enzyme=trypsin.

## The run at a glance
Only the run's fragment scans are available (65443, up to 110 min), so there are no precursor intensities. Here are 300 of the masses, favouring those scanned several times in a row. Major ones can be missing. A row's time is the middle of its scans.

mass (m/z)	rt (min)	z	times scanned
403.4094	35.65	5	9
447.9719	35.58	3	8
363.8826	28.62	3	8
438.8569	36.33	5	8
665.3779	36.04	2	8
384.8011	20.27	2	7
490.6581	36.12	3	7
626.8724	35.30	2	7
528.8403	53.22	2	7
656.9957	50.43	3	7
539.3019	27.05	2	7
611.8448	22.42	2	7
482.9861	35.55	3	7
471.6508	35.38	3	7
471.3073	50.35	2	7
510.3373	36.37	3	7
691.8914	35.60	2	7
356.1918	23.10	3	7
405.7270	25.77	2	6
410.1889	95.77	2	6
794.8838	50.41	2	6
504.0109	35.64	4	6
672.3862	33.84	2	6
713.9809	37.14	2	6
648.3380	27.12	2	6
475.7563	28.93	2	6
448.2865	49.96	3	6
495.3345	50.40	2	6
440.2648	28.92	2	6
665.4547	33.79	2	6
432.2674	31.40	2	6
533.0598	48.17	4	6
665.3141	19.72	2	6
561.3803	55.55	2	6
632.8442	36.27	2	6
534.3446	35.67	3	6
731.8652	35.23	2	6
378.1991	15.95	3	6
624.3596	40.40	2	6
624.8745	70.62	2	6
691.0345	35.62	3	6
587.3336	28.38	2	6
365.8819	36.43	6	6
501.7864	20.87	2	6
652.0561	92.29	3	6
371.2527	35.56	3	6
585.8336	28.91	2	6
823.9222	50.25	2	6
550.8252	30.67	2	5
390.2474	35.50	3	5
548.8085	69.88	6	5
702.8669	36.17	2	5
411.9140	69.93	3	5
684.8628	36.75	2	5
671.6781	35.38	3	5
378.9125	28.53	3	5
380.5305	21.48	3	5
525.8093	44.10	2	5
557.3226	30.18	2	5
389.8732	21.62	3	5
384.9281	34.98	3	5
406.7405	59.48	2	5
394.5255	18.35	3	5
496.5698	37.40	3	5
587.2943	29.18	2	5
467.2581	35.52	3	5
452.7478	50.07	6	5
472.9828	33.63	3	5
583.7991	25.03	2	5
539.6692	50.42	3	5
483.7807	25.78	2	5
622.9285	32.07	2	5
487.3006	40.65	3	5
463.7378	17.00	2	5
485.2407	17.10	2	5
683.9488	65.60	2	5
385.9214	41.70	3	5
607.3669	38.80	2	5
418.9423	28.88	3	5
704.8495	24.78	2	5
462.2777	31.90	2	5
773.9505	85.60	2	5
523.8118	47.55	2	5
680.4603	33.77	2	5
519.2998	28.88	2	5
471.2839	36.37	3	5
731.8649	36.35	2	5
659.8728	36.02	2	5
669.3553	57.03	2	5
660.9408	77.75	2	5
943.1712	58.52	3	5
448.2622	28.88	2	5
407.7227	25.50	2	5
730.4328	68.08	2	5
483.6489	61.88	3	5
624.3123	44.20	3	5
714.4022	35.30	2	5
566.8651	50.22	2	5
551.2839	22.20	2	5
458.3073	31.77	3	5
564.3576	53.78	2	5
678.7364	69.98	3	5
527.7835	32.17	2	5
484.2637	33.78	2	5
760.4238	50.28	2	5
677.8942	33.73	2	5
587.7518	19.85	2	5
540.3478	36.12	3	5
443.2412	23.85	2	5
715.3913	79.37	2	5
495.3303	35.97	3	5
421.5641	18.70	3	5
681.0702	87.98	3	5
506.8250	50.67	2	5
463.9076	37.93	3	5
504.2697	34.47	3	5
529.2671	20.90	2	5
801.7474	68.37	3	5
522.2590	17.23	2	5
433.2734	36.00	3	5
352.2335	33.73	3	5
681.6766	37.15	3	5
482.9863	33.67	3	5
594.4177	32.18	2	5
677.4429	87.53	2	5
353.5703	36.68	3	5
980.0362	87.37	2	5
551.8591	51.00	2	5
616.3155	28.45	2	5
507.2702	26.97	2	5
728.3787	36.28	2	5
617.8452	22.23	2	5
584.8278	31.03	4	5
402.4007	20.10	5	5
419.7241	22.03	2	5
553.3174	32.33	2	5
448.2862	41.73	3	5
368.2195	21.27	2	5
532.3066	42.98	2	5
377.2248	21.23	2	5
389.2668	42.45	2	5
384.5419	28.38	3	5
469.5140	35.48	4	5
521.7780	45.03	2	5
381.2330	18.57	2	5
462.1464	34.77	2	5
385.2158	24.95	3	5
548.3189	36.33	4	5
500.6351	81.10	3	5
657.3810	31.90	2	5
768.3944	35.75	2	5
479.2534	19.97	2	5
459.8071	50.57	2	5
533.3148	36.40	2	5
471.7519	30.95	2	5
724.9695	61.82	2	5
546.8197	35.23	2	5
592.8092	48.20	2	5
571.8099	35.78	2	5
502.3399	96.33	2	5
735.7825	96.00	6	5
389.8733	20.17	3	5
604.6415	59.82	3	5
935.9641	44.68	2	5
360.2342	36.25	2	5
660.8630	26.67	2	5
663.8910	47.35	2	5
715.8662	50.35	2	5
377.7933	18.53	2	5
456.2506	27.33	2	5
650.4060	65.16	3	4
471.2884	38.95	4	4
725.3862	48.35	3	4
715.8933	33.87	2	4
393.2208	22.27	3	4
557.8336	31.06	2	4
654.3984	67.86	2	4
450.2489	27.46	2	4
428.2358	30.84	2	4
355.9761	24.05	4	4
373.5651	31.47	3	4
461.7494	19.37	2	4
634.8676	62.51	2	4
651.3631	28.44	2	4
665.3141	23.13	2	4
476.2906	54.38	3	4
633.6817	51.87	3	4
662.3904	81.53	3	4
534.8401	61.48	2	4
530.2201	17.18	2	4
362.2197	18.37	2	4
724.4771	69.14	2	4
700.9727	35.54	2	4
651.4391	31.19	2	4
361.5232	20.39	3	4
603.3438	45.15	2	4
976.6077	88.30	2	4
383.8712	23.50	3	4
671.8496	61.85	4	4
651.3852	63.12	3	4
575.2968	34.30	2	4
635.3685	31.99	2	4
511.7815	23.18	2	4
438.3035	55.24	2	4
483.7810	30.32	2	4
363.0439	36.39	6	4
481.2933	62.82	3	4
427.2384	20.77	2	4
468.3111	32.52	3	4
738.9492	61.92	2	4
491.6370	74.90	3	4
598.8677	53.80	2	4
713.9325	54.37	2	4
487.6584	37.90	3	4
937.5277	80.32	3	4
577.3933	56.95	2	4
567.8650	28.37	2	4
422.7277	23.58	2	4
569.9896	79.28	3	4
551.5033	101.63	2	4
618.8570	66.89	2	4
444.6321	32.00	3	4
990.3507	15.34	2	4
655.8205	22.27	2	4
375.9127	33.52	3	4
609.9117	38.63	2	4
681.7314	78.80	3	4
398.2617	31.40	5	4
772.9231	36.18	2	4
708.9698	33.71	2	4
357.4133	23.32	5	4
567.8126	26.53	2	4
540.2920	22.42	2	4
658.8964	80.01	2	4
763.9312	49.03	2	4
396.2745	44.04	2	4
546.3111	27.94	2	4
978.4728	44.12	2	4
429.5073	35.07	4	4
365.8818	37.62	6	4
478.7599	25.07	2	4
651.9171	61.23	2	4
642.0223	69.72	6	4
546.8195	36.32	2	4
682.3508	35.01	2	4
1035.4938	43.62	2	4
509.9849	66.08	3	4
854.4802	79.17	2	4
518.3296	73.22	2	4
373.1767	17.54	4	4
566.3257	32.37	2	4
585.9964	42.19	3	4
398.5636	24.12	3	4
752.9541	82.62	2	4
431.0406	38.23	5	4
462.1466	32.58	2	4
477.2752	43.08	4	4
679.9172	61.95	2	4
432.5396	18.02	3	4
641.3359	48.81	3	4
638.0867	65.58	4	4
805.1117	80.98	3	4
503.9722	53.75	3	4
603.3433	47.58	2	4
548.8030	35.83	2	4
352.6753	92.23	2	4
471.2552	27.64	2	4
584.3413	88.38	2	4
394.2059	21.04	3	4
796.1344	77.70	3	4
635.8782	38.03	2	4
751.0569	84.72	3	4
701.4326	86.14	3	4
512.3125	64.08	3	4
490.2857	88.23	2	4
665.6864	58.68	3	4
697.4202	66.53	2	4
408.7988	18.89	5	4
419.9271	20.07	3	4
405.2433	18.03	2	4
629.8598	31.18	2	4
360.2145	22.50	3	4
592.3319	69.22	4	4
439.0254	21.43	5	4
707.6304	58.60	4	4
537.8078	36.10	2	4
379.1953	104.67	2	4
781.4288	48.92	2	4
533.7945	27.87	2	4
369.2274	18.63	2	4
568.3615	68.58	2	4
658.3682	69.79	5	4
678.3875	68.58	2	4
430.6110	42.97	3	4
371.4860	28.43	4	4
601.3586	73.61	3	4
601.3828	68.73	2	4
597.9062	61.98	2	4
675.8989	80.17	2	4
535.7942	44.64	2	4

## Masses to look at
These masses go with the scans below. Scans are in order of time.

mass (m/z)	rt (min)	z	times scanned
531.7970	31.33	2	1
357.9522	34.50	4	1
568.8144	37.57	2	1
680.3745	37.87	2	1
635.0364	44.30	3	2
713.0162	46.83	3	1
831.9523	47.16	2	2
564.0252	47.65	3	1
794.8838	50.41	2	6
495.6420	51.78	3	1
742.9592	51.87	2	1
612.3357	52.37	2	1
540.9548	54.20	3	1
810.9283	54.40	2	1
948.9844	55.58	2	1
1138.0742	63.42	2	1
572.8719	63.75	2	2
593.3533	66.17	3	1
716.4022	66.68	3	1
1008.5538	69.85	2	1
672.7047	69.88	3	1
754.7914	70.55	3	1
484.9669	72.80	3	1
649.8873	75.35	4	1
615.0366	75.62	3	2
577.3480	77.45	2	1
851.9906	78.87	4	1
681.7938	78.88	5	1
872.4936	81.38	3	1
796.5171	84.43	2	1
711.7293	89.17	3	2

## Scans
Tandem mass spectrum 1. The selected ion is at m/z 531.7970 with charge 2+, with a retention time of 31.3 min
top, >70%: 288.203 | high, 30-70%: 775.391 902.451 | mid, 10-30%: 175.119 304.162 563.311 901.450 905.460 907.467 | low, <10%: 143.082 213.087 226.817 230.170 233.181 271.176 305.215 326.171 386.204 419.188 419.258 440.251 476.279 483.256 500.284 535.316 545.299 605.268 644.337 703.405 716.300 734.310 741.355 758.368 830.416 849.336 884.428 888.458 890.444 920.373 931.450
Possible identities:
- (+304.21)-NGSPDLR (very strong, 99%)
Annotation: 175.12 is y1; 213.09 is internal-PD; 271.18 is y2-NH3; 288.20 is y2; 305.22 is intact tag; 326.17 is internal-PDL; 386.20 is y3-NH3; 419.26 is b1; 476.28 is b2; 483.26 is y4-NH3; 500.28 is y4; 535.32 is a3; 545.30 is b3-H2O; 563.31 is b3; 644.34 is y6; 758.37 is b5-NH3; 775.39 is b5

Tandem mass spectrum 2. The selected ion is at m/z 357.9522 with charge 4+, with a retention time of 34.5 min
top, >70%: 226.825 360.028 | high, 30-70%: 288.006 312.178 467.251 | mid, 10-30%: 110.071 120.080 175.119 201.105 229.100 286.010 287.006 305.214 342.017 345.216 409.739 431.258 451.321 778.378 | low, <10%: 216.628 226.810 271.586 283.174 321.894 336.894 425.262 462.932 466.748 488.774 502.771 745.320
Possible identities:
- (+304.21)-RIDEDAIHR (very strong, 99%)
Annotation: 110.07 is imm(H); 175.12 is y1; 305.21 is intact tag; 312.18 is y2; 345.22 is b3++; 409.74 is b4++; 425.26 is y3; 467.25 is b5++; 502.77 is b6++

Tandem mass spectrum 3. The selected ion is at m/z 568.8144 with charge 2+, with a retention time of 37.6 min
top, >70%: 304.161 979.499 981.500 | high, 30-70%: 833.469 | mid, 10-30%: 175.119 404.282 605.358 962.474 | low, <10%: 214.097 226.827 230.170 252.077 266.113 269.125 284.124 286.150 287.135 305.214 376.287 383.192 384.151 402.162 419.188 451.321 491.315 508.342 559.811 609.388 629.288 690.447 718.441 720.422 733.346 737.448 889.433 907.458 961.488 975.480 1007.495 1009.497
Possible identities:
- (+304.21)-VSNIDER (very strong, 99%)
Annotation: 175.12 is y1; 286.15 is y2-H2O; 287.14 is y2-NH3; 304.16 is y2; 305.21 is intact tag; 376.29 is a1; 402.16 is y3-NH3; 404.28 is b1; 419.19 is y3; 491.32 is b2; 559.81 is p-H2O++; 605.36 is b3; 629.29 is y5-NH3; 690.45 is a4; 718.44 is b4; 733.35 is y6; 833.47 is b5

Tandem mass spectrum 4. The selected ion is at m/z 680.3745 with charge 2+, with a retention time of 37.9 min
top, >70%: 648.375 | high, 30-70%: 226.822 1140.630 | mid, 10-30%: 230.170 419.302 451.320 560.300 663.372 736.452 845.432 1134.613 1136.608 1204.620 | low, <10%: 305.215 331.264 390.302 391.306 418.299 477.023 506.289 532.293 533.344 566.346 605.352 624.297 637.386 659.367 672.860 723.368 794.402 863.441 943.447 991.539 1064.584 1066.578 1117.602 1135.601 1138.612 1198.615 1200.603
Possible identities:
- (+304.21)-GM(+15.99)DVADK(+304.21) (strong, 90%)
Annotation: 305.22 is intact tag; 451.32 is y1; 560.30 is b3-CH4SO; 566.35 is y2; 624.30 is b3; 637.39 is y3; 648.38 is p-CH4SO++; 659.37 is b4-CH4SO; 723.37 is b4; 736.45 is y4; 794.40 is b5; 845.43 is b6-CH4SO

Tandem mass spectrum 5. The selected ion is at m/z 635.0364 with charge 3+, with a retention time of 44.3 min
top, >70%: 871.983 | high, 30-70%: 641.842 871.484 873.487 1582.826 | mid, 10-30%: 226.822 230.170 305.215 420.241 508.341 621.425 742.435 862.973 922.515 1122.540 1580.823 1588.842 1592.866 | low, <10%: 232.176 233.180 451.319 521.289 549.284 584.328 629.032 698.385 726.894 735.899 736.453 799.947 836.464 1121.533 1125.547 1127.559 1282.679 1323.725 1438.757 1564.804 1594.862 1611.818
Possible identities:
- (+304.21)-DEK(+304.21)GEDIGK(+304.21) (very strong, 99%)
Annotation: 305.22 is intact tag; 420.24 is b1; 451.32 is y1; 508.34 is y2; 521.29 is a2; 549.28 is b2; 584.33 is b5++; 621.43 is y3; 629.03 is p-H2O+++; 641.84 is b6++; 698.39 is b7++; 726.89 is b8++; 736.45 is y4; 742.44 is y8++; 922.52 is y6; 1282.68 is b6

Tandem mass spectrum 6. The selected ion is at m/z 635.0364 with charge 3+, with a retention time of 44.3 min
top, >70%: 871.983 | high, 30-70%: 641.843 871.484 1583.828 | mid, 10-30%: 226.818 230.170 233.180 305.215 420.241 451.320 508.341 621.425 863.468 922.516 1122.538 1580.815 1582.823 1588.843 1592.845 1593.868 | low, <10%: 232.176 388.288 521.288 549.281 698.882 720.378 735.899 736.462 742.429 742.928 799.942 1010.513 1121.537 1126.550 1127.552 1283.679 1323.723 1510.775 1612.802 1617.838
Same precursor as scan 5 and at about the same time. The peaks in common include that scan's b1, b2, b6++, y1, y2, y3, y6 and y8++.
Possible identities:
- (+304.21)-DEK(+304.21)GEDIGK(+304.21) (very strong, 99%)
Annotation: 305.22 is intact tag; 420.24 is b1; 451.32 is y1; 508.34 is y2; 521.29 is a2; 549.28 is b2; 621.43 is y3; 641.84 is b6++; 742.43 is y8++; 742.93 is y8++ isotope; 922.52 is y6

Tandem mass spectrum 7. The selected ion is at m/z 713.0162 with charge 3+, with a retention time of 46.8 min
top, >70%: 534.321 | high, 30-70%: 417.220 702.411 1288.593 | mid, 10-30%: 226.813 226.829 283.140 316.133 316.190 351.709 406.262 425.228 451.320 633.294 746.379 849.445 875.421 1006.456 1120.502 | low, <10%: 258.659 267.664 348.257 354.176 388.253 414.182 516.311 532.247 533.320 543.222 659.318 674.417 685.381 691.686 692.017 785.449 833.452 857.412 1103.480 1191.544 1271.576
Possible identities:
- (+304.21)-TQPAM(+15.99)PANMELTDGGQR (very strong, 99%)
Annotation: 283.14 is internal-PAN; 316.13 is internal-PAM(+15.99); 406.26 is b1; 414.18 is internal-PANM; 417.22 is y4; 516.31 is b2-H2O; 532.25 is y5; 534.32 is b2; 543.22 is internal-PANME; 633.29 is y6; 674.42 is a4; 685.38 is b4-NH3; 691.69 is p-CH4SO+++; 692.02 is p-CH4SO+++ isotope; 702.41 is b4; 746.38 is y7; 785.45 is b5-CH4SO; 849.45 is b5; 857.41 is y8-H2O; 875.42 is y8; 1006.46 is y9; 1103.48 is y10-NH3; 1120.50 is y10; 1191.54 is y11; 1271.58 is y12-NH3; 1288.59 is y12

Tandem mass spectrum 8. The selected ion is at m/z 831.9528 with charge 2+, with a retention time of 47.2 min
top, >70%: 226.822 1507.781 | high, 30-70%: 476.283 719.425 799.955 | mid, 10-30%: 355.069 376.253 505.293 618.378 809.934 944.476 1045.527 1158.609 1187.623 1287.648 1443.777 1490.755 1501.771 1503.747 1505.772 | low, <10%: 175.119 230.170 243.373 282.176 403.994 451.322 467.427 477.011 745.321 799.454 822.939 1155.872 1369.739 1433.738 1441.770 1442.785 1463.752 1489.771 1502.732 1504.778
Possible identities:
- (+304.21)-AEITPANADTVTR (very strong, 99%)
Annotation: 175.12 is y1; 376.25 is b1; 476.28 is y4; 505.29 is b2; 618.38 is b3; 719.43 is b4; 822.94 is p-H2O++; 944.48 is y9; 1045.53 is y10; 1158.61 is y11; 1187.62 is b9; 1287.65 is y12; 1369.74 is b11-H2O

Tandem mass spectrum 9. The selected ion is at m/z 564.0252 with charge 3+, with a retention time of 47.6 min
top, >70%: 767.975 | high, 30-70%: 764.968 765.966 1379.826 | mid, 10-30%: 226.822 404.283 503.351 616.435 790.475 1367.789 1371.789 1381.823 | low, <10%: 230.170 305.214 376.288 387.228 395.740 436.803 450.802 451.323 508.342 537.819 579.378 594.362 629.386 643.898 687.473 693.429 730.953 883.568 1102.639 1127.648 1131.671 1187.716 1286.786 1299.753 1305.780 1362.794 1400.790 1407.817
Possible identities:
- (+304.21)-VVIAGRPNAGK(+304.21) (very strong, 99%)
Annotation: 305.21 is intact tag; 376.29 is a1; 387.23 is y5-NH3++; 395.74 is y5++; 404.28 is b1; 450.80 is b6++; 451.32 is y1; 503.35 is b2; 508.34 is y2; 537.82 is y8++; 579.38 is y3; 594.36 is y9++; 616.44 is b3; 643.90 is y10++; 687.47 is b4; 790.48 is y5; 883.57 is b6-NH3; 1187.72 is y9; 1286.79 is y10

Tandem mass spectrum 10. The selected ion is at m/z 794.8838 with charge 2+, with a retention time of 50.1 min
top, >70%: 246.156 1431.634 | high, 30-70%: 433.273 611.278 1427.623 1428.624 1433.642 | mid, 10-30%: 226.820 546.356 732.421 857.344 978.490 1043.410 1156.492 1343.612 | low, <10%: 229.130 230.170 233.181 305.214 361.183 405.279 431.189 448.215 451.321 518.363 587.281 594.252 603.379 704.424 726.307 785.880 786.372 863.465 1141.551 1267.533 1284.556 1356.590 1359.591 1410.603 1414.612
Possible identities:
- (+304.21)-QIGEMDYSDAR (very strong, 99%)
Annotation: 229.13 is y2-NH3; 246.16 is y2; 305.21 is intact tag; 361.18 is y3; 405.28 is a1; 431.19 is y4-NH3; 433.27 is b1; 448.22 is y4; 518.36 is a2; 546.36 is b2; 594.25 is y5-NH3; 603.38 is b3; 611.28 is y5; 704.42 is a4; 726.31 is y6; 732.42 is b4; 785.88 is p-H2O++; 786.37 is p-NH3++; 857.34 is y7; 863.47 is b5; 978.49 is b6; 1043.41 is y9; 1141.55 is b7; 1156.49 is y10; 1343.61 is b9

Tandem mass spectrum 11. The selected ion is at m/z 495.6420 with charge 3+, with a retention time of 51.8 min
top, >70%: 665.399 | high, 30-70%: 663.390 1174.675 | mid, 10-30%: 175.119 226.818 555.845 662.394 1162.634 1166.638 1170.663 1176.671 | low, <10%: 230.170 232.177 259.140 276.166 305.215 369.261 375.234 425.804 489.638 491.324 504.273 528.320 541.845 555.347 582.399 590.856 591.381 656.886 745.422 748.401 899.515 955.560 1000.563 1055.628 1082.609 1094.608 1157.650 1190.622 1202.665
Possible identities:
- (+304.21)-K(+304.21)LMEVTR (very strong, 99%)
Annotation: 175.12 is y1; 259.14 is y2-NH3; 276.17 is y2; 305.22 is intact tag; 369.26 is b1++; 375.23 is y3; 425.80 is b2++; 489.64 is p-H2O+++; 491.32 is b3++; 504.27 is y4; 555.85 is b4++; 748.40 is y6

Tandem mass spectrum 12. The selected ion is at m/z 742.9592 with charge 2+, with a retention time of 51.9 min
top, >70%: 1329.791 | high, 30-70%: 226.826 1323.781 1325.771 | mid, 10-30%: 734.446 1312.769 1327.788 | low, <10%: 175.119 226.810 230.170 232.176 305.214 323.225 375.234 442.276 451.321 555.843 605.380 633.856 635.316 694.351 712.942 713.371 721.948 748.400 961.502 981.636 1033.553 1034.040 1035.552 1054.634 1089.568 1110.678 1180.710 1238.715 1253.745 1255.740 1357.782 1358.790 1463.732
Same neutral mass as scan 11, at another charge and at about the same time. Shared peaks include scan 11's b4++, y1, y3 and y6.
Possible identities:
- (+304.21)-K(+304.21)LMEVTR (strong, 90%)
Annotation: 175.12 is y1; 305.21 is intact tag; 375.23 is y3; 555.84 is b4++; 605.38 is b5++; 635.32 is y5; 734.45 is p-NH3++; 748.40 is y6; 981.64 is b3; 1110.68 is b4

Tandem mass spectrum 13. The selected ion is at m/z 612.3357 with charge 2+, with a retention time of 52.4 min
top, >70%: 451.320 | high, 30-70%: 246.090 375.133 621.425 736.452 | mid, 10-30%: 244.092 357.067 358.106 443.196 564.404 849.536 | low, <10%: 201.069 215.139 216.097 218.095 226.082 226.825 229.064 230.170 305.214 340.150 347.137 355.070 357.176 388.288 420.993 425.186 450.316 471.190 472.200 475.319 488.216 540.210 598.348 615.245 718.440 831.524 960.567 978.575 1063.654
Possible identities:
- MNELDGIK(+304.21) (very strong, 99%)
Annotation: 216.10 is internal-NE-CO; 218.10 is a2; 226.08 is internal-NE-H2O; 229.06 is b2-NH3; 244.09 is internal-NE; 246.09 is b2; 305.21 is intact tag; 347.14 is a3; 357.18 is internal-NEL; 358.11 is b3-NH3; 375.13 is b3; 451.32 is y1; 471.19 is b4-NH3; 472.20 is internal-NELD; 488.22 is b4; 564.40 is y2; 621.43 is y3; 718.44 is y4-H2O; 736.45 is y4; 831.52 is y5-H2O; 849.54 is y5; 960.57 is y6-H2O; 978.58 is y6

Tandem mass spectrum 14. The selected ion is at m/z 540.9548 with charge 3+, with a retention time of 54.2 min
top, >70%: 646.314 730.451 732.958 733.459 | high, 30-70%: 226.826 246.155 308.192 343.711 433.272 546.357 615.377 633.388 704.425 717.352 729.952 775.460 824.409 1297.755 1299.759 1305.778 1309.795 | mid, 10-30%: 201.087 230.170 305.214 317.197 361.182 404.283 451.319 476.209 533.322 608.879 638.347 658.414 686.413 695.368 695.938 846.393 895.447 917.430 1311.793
Possible identities:
- (+304.21)-QLSAAEAGLDDAR (very strong, 99%)
Annotation: 246.16 is y2; 305.21 is intact tag; 361.18 is y3; 433.27 is b1; 476.21 is y4; 546.36 is b2; 615.38 is b3-H2O; 633.39 is b3; 646.31 is y6; 686.41 is b4-H2O; 704.43 is b4; 717.35 is y7; 775.46 is b5; 846.39 is y8; 917.43 is y9

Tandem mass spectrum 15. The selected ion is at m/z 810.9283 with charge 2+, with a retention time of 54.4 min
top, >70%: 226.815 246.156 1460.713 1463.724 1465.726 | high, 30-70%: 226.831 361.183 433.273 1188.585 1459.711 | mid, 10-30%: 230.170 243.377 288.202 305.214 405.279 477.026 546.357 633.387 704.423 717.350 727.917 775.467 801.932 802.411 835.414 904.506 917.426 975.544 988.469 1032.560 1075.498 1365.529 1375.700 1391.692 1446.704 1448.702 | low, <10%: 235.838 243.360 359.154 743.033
Same neutral mass as scan 14, in a different charge state and at about the same time. Recurring here: that scan's b2, b3, b4, b5, y2, y3, y7 and y9.
Possible identities:
- (+304.21)-QLSAAEAGLDDAR (very strong, 99%)
Annotation: 246.16 is y2; 305.21 is intact tag; 359.15 is internal-SAAE; 361.18 is y3; 405.28 is a1; 433.27 is b1; 546.36 is b2; 633.39 is b3; 704.42 is b4; 717.35 is y7; 775.47 is b5; 801.93 is p-H2O++; 802.41 is p-NH3++; 904.51 is b6; 917.43 is y9; 975.54 is b7; 988.47 is y10; 1032.56 is b8; 1075.50 is y11; 1188.59 is y12; 1375.70 is b11

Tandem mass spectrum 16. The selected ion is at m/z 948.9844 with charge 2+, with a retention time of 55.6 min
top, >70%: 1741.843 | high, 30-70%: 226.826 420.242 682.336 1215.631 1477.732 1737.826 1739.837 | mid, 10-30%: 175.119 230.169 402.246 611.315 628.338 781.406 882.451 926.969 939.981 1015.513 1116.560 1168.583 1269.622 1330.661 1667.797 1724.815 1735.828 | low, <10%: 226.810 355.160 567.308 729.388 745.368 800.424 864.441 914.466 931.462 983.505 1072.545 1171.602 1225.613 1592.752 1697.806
Possible identities:
- (+304.21)-DFDVTTNATPEQVR (very strong, 99%)
Annotation: 175.12 is y1; 355.16 is internal-PEQ; 402.25 is y3; 420.24 is b1; 567.31 is b2; 611.32 is y5-NH3; 628.34 is y5; 682.34 is b3; 729.39 is y6; 781.41 is b4; 800.42 is y7; 864.44 is b5-H2O; 882.45 is b5; 914.47 is y8; 939.98 is p-H2O++; 983.51 is b6; 1015.51 is y9; 1116.56 is y10; 1168.58 is b8; 1215.63 is y11; 1269.62 is b9; 1330.66 is y12; 1477.73 is y13

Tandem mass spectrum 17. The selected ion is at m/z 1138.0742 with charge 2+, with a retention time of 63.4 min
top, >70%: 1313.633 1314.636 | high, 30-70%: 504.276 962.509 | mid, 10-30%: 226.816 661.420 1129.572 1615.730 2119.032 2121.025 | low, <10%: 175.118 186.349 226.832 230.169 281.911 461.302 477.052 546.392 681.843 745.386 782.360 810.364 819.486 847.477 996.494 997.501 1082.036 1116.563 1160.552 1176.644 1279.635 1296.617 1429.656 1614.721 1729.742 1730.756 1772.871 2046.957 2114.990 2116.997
Possible identities:
- LK(+304.21)DGEDPGYTLYDLSER (very strong, 99%)
Annotation: 175.12 is y1; 504.28 is y4; 546.39 is b2; 661.42 is b3; 681.84 is b10-H2O++; 782.36 is y6; 819.49 is a5; 847.48 is b5; 962.51 is b6; 996.49 is y8; 997.50 is y8 isotope; 1279.64 is b9; 1296.62 is y11-NH3; 1313.63 is y11; 1314.64 is y11 isotope; 1614.72 is y14; 1729.74 is y15; 1730.76 is y15 isotope

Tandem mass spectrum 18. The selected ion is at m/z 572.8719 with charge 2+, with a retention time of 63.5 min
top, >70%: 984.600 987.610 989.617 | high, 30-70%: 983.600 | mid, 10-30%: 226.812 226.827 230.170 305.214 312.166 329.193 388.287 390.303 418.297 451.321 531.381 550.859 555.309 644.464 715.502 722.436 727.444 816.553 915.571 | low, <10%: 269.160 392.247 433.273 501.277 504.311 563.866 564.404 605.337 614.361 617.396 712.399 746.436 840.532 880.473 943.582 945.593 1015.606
Possible identities:
- (+304.21)-LIIATPGR (weak, 40%)
- (+304.21)-ILIATPGR (weak, 40%)
- (+304.21)-ILLATPGR (very weak, 20%)
Mass alone cannot separate the I and L versions.
Annotation under the best match: 305.21 is intact tag; 312.17 is y3-NH3; 329.19 is y3; 390.30 is a1; 418.30 is b1; 501.28 is y5; 531.38 is b2; 563.87 is p-H2O++; 614.36 is y6; 644.46 is b3; 715.50 is b4; 727.44 is y7; 816.55 is b5

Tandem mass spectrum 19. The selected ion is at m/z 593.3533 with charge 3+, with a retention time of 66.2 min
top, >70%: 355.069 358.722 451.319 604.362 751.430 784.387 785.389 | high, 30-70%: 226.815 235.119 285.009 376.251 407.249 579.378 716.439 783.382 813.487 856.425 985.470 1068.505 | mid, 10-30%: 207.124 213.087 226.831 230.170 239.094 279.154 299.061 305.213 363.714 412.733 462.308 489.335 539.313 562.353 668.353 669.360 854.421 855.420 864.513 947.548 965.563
Possible identities:
- (+304.21)-ALN(+0.98)FLTPHQK(+304.21) (very strong, 99%)
Annotation: 207.12 is internal-PH-CO; 235.12 is internal-PH; 305.21 is intact tag; 358.72 is y3++; 376.25 is b1; 407.25 is y4++; 451.32 is y1; 489.34 is b2; 562.35 is y2-NH3; 579.38 is y2; 604.36 is b3; 716.44 is y3; 751.43 is b4; 813.49 is y4; 864.51 is b5; 947.55 is b6-H2O; 965.56 is b6

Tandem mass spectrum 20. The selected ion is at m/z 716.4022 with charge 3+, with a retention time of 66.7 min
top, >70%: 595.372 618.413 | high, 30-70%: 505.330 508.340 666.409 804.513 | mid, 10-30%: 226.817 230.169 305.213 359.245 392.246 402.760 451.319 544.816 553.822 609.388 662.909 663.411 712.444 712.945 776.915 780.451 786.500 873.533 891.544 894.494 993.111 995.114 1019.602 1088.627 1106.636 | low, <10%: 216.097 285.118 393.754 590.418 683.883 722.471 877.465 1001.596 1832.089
Possible identities:
- (+304.21)-SLLVSSQSFNNASGK(+304.21) (very strong, 99%)
Annotation: 216.10 is internal-SQ; 305.21 is intact tag; 392.25 is b1; 451.32 is y1; 505.33 is b2; 508.34 is y2; 590.42 is a3; 595.37 is y3; 618.41 is b3; 666.41 is y4; 780.45 is y5; 786.50 is b5-H2O; 804.51 is b5; 873.53 is b6-H2O; 877.47 is y6-NH3; 891.54 is b6; 894.49 is y6; 1001.60 is b7-H2O; 1019.60 is b7; 1088.63 is b8-H2O; 1106.64 is b8

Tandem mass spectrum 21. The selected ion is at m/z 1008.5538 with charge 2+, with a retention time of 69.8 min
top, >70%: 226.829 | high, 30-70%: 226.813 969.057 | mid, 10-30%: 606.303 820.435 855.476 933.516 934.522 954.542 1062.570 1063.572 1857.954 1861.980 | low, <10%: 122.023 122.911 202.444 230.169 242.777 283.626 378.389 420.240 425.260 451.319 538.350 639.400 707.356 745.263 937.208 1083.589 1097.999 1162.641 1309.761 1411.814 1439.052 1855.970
Possible identities:
- (+304.21)-DADTLLEVSETSK(+304.21) (very strong, 99%)
Annotation: 420.24 is b1; 451.32 is y1; 538.35 is y2; 606.30 is b3; 639.40 is y3; 707.36 is b4; 820.44 is b5; 855.48 is y5; 933.52 is b6; 934.52 is b6 isotope; 954.54 is y6; 1062.57 is b7; 1063.57 is b7 isotope; 1083.59 is y7; 1309.76 is y9

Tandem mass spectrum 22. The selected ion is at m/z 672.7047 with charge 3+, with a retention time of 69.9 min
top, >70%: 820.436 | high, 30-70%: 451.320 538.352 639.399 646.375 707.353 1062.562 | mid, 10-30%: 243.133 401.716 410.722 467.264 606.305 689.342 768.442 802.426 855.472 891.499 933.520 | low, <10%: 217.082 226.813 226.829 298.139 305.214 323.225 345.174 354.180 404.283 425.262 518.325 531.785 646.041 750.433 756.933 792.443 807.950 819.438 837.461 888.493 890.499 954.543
The same neutral mass as scan 21, at another charge and at about the same time. The peaks in common include scan 21's b5, b6, b7, y1, y2, y3, y5 and y6.
Possible identities:
- (+304.21)-DADTLLEVSETSK(+304.21) (very strong, 99%)
Annotation: 217.08 is internal-DT; 243.13 is internal-LE; 305.21 is intact tag; 451.32 is y1; 538.35 is y2; 606.31 is b3; 639.40 is y3; 646.38 is y9-H2O++; 689.34 is b4-H2O; 707.35 is b4; 750.43 is y4-H2O; 768.44 is y4; 792.44 is a5; 802.43 is b5-H2O; 820.44 is b5; 837.46 is y5-H2O; 855.47 is y5; 933.52 is b6; 954.54 is y6; 1062.56 is b7

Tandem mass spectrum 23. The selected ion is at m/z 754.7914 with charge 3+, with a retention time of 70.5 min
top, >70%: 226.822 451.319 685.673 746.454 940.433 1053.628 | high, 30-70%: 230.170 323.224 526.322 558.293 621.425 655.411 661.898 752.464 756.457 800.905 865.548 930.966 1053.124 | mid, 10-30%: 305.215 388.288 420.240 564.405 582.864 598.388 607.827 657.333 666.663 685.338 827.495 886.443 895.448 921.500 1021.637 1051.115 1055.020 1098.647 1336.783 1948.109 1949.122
Possible identities:
- (+304.21)-NK(+304.21)AEITGLATGFK(+304.21) (very strong, 99%)
Annotation: 305.22 is intact tag; 451.32 is y1; 526.32 is b4++; 582.86 is b5++; 598.39 is y2; 655.41 is y3; 661.90 is b7++; 756.46 is y4; 827.50 is y5; 1098.65 is y8

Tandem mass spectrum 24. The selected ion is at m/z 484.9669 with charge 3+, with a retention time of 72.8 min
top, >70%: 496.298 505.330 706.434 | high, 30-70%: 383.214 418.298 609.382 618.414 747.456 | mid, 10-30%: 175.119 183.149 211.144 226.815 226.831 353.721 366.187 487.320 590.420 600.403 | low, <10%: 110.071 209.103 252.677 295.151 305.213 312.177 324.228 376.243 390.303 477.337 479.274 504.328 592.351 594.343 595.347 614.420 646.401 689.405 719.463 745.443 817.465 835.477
Possible identities:
- (+304.21)-LSLEPLIAHR (very strong, 99%)
Annotation: 110.07 is imm(H); 175.12 is y1; 183.15 is internal-PL-CO; 209.10 is internal-AH; 211.14 is internal-PL; 295.15 is y2-NH3; 305.21 is intact tag; 312.18 is y2; 324.23 is internal-PLI; 353.72 is y6++; 366.19 is y3-NH3; 383.21 is y3; 390.30 is a1; 418.30 is b1; 477.34 is a2; 479.27 is y4-NH3; 487.32 is b2-H2O; 496.30 is y4; 505.33 is b2; 590.42 is a3; 592.35 is y5-NH3; 600.40 is b3-H2O; 609.38 is y5; 618.41 is b3; 689.41 is y6-NH3; 706.43 is y6; 719.46 is a4; 747.46 is b4; 817.47 is y7-H2O; 835.48 is y7

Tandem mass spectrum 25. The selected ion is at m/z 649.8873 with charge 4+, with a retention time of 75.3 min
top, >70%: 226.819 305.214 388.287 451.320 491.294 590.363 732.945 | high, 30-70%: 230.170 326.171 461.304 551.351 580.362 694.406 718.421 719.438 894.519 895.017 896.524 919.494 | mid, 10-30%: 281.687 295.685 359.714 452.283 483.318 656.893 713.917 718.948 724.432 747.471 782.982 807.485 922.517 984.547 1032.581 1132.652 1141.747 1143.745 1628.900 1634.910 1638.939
Possible identities:
- (+304.21)-WVQSNLK(+304.21)PLDINEK(+304.21) (very strong, 99%)
Annotation: 305.21 is intact tag; 326.17 is internal-PLD; 451.32 is y1; 491.29 is b1; 580.36 is y2; 590.36 is b2; 694.41 is y3; 718.42 is b3; 724.43 is b7-NH3++; 732.95 is b7++; 747.47 is internal-SNLK(+304.21); 782.98 is y8++; 807.49 is y4; 919.49 is b5; 922.52 is y5; 1032.58 is b6; 1132.65 is y7

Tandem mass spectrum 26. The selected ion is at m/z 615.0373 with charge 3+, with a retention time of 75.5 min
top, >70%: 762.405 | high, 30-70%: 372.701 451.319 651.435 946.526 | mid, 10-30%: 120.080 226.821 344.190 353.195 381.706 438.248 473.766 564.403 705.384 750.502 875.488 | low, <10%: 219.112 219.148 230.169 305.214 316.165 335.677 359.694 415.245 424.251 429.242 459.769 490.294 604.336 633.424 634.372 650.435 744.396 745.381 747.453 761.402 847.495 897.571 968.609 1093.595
Possible identities:
- (+304.21)-GQNTGIAFVSLK(+304.21) (very strong, 99%)
Annotation: 120.08 is imm(F); 219.11 is internal-AF; 305.21 is intact tag; 451.32 is y1; 490.29 is b2; 564.40 is y2; 604.34 is b3; 633.42 is y3-H2O; 651.44 is y3; 705.38 is b4; 744.40 is b5-H2O; 745.38 is b5-NH3; 750.50 is y4; 762.41 is b5; 847.50 is a6; 875.49 is b6; 897.57 is y5; 946.53 is b7; 968.61 is y6; 1093.60 is b8

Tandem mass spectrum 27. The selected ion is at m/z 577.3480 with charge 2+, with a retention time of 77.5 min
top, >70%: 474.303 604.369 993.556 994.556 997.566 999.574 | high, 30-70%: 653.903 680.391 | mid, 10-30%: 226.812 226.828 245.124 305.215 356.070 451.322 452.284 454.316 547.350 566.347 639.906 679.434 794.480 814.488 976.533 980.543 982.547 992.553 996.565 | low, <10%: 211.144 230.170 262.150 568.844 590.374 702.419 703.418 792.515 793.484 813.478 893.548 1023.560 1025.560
Possible identities:
- (+304.21)-FLDIVSR (strong, 95%)
Annotation: 245.12 is y2-NH3; 262.15 is y2; 305.22 is intact tag; 452.28 is b1; 474.30 is y4; 547.35 is b2-H2O; 568.84 is p-NH3++; 680.39 is b3; 702.42 is y6; 793.48 is b4

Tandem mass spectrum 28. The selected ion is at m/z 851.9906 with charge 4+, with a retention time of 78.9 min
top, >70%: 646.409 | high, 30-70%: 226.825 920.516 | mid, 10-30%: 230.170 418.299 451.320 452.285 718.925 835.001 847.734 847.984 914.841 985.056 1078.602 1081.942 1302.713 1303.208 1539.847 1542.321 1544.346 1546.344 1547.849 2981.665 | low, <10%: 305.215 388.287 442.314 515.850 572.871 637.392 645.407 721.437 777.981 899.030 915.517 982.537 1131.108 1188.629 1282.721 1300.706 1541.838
Possible identities:
- (+304.21)-LLDTRPAIGTVLNQGDYENFK(+304.21)K(+304.21) (very strong, 99%)
Annotation: 305.22 is intact tag; 418.30 is b1; 442.31 is y2++; 451.32 is y1; 452.29 is b5++; 515.85 is y3++; 572.87 is y4++; 637.39 is y5++; 646.41 is b3; 718.93 is y6++; 721.44 is b11++; 777.98 is b12++; 835.00 is b13++; 847.73 is p-NH3++++; 847.98 is p-NH3++++ isotope; 899.03 is b14++; 920.52 is y19+++; 982.54 is y11++; 985.06 is b16++; 1131.11 is b18++

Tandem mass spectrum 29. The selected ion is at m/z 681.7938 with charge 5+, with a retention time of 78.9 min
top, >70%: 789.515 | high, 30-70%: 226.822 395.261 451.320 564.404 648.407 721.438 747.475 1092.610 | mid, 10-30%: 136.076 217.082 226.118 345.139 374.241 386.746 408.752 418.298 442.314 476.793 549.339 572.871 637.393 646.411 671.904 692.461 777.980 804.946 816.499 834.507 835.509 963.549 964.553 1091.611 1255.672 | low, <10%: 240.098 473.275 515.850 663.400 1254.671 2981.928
Same neutral mass as scan 28, at another charge and at about the same time. The peaks in common include that scan's b3, b11++, b12++, y1, y2++, y3++, y4++ and y5++.
Possible identities:
- (+304.21)-LLDTRPAIGTVLNQGDYENFK(+304.21)K(+304.21) (very strong, 99%)
Annotation: 136.08 is imm(Y); 418.30 is b1; 442.31 is y2++; 451.32 is y1; 515.85 is y3++; 572.87 is y4++; 637.39 is y5++; 646.41 is b3; 671.90 is b10++; 721.44 is b11++; 777.98 is b12++; 804.95 is y8++
Looks chimeric with: (+304.21)-LMVVSEQYPQLK(+304.21) [z=3] - 549.34 is b2; 564.40 is y2; 648.41 is b3; 692.46 is y3; 747.48 is b4; 789.52 is y4; 834.51 is b5; 963.55 is b6; 1091.61 is b7; 1254.67 is b8

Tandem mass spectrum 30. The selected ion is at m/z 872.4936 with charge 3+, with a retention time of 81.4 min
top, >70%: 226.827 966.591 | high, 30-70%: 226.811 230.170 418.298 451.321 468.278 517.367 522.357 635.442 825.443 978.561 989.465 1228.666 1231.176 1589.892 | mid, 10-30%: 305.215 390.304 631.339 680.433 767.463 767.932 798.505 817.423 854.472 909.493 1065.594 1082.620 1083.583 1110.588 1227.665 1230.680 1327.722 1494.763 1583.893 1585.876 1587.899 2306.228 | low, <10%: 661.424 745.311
Possible identities:
- (+304.21)-YYWGDIK(+304.21)DPAYLAK(+304.21) (very strong, 99%)
Annotation: 305.22 is intact tag; 451.32 is y1; 468.28 is b1; 522.36 is y2; 631.34 is b2; 635.44 is y3; 661.42 is internal-DIK(+304.21); 767.93 is b7++; 798.51 is y4; 817.42 is b3; 825.44 is b8++; 909.49 is b10++; 966.59 is y6; 989.47 is b5; 1065.59 is y13-H2O++

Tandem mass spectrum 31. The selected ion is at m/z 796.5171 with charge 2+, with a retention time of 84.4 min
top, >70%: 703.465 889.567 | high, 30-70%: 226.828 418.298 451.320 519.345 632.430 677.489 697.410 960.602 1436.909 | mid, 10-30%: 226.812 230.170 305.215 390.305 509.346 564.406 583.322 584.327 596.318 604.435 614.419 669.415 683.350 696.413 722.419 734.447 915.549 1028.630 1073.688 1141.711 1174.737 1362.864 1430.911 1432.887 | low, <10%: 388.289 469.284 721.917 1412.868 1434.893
Possible identities:
- (+304.21)-LTPEGLILK(+304.21) (moderate, 75%)
Annotation: 305.22 is intact tag; 390.31 is a1; 418.30 is b1; 451.32 is y1; 519.35 is b2; 564.41 is y2; 677.49 is y3; 915.55 is b6; 1028.63 is b7; 1073.69 is y7; 1141.71 is b8; 1174.74 is y8

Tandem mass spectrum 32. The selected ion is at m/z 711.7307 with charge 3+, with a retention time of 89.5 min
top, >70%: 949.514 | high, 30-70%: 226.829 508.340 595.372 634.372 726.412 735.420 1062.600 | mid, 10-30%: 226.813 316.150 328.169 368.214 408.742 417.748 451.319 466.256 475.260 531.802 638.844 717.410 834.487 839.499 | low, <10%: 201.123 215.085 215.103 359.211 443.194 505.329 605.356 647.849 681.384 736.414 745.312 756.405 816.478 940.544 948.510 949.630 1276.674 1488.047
Possible identities:
- (+304.21)-SIETVDLMTLMSGK(+304.21) (moderate, 75%)
- (+304.21)-SLETVDLMTLMSGK(+304.21) (very weak, 25%)
Mass alone cannot separate the I and L versions.
Annotation under the best match: 201.12 is internal-TV; 215.10 is internal-VD; 316.15 is internal-TVD; 451.32 is y1; 505.33 is b2; 508.34 is y2; 595.37 is y3; 634.37 is b3; 717.41 is b4-H2O; 726.41 is y4; 735.42 is b4; 816.48 is b5-H2O; 834.49 is b5; 839.50 is y5; 940.54 is y6; 949.51 is b6; 1062.60 is b7; 1276.67 is b9-H2O

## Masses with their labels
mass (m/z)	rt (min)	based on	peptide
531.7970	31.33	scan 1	(+304.21)-NGSPDLR
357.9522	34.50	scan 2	(+304.21)-RIDEDAIHR
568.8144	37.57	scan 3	(+304.21)-VSNIDER
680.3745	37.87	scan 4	(+304.21)-GM(+15.99)DVADK(+304.21)
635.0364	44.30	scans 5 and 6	(+304.21)-DEK(+304.21)GEDIGK(+304.21)
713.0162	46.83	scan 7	(+304.21)-TQPAM(+15.99)PANMELTDGGQR
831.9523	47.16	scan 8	(+304.21)-AEITPANADTVTR
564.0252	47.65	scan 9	(+304.21)-VVIAGRPNAGK(+304.21)
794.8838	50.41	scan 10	(+304.21)-QIGEMDYSDAR
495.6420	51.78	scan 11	(+304.21)-K(+304.21)LMEVTR
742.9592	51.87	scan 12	(+304.21)-K(+304.21)LMEVTR
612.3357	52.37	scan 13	MNELDGIK(+304.21)
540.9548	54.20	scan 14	(+304.21)-QLSAAEAGLDDAR
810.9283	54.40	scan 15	(+304.21)-QLSAAEAGLDDAR
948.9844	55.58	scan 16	(+304.21)-DFDVTTNATPEQVR
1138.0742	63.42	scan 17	LK(+304.21)DGEDPGYTLYDLSER
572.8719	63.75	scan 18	(+304.21)-LIIATPGR (I or L uncertain)
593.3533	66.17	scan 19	(+304.21)-ALN(+0.98)FLTPHQK(+304.21)
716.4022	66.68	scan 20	(+304.21)-SLLVSSQSFNNASGK(+304.21)
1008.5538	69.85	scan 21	(+304.21)-DADTLLEVSETSK(+304.21)
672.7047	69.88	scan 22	(+304.21)-DADTLLEVSETSK(+304.21)
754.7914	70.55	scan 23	(+304.21)-NK(+304.21)AEITGLATGFK(+304.21)
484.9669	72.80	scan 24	(+304.21)-LSLEPLIAHR
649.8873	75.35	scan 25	(+304.21)-WVQSNLK(+304.21)PLDINEK(+304.21)
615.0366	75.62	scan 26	(+304.21)-GQNTGIAFVSLK(+304.21)
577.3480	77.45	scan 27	(+304.21)-FLDIVSR
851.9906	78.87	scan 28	(+304.21)-LLDTRPAIGTVLNQGDYENFK(+304.21)K(+304.21)
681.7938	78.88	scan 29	(+304.21)-LLDTRPAIGTVLNQGDYENFK(+304.21)K(+304.21)
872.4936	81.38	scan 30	(+304.21)-YYWGDIK(+304.21)DPAYLAK(+304.21)
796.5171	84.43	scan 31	(+304.21)-LTPEGLILK(+304.21) (uncertain)
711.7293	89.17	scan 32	(+304.21)-SIETVDLMTLMSGK(+304.21) (I or L uncertain)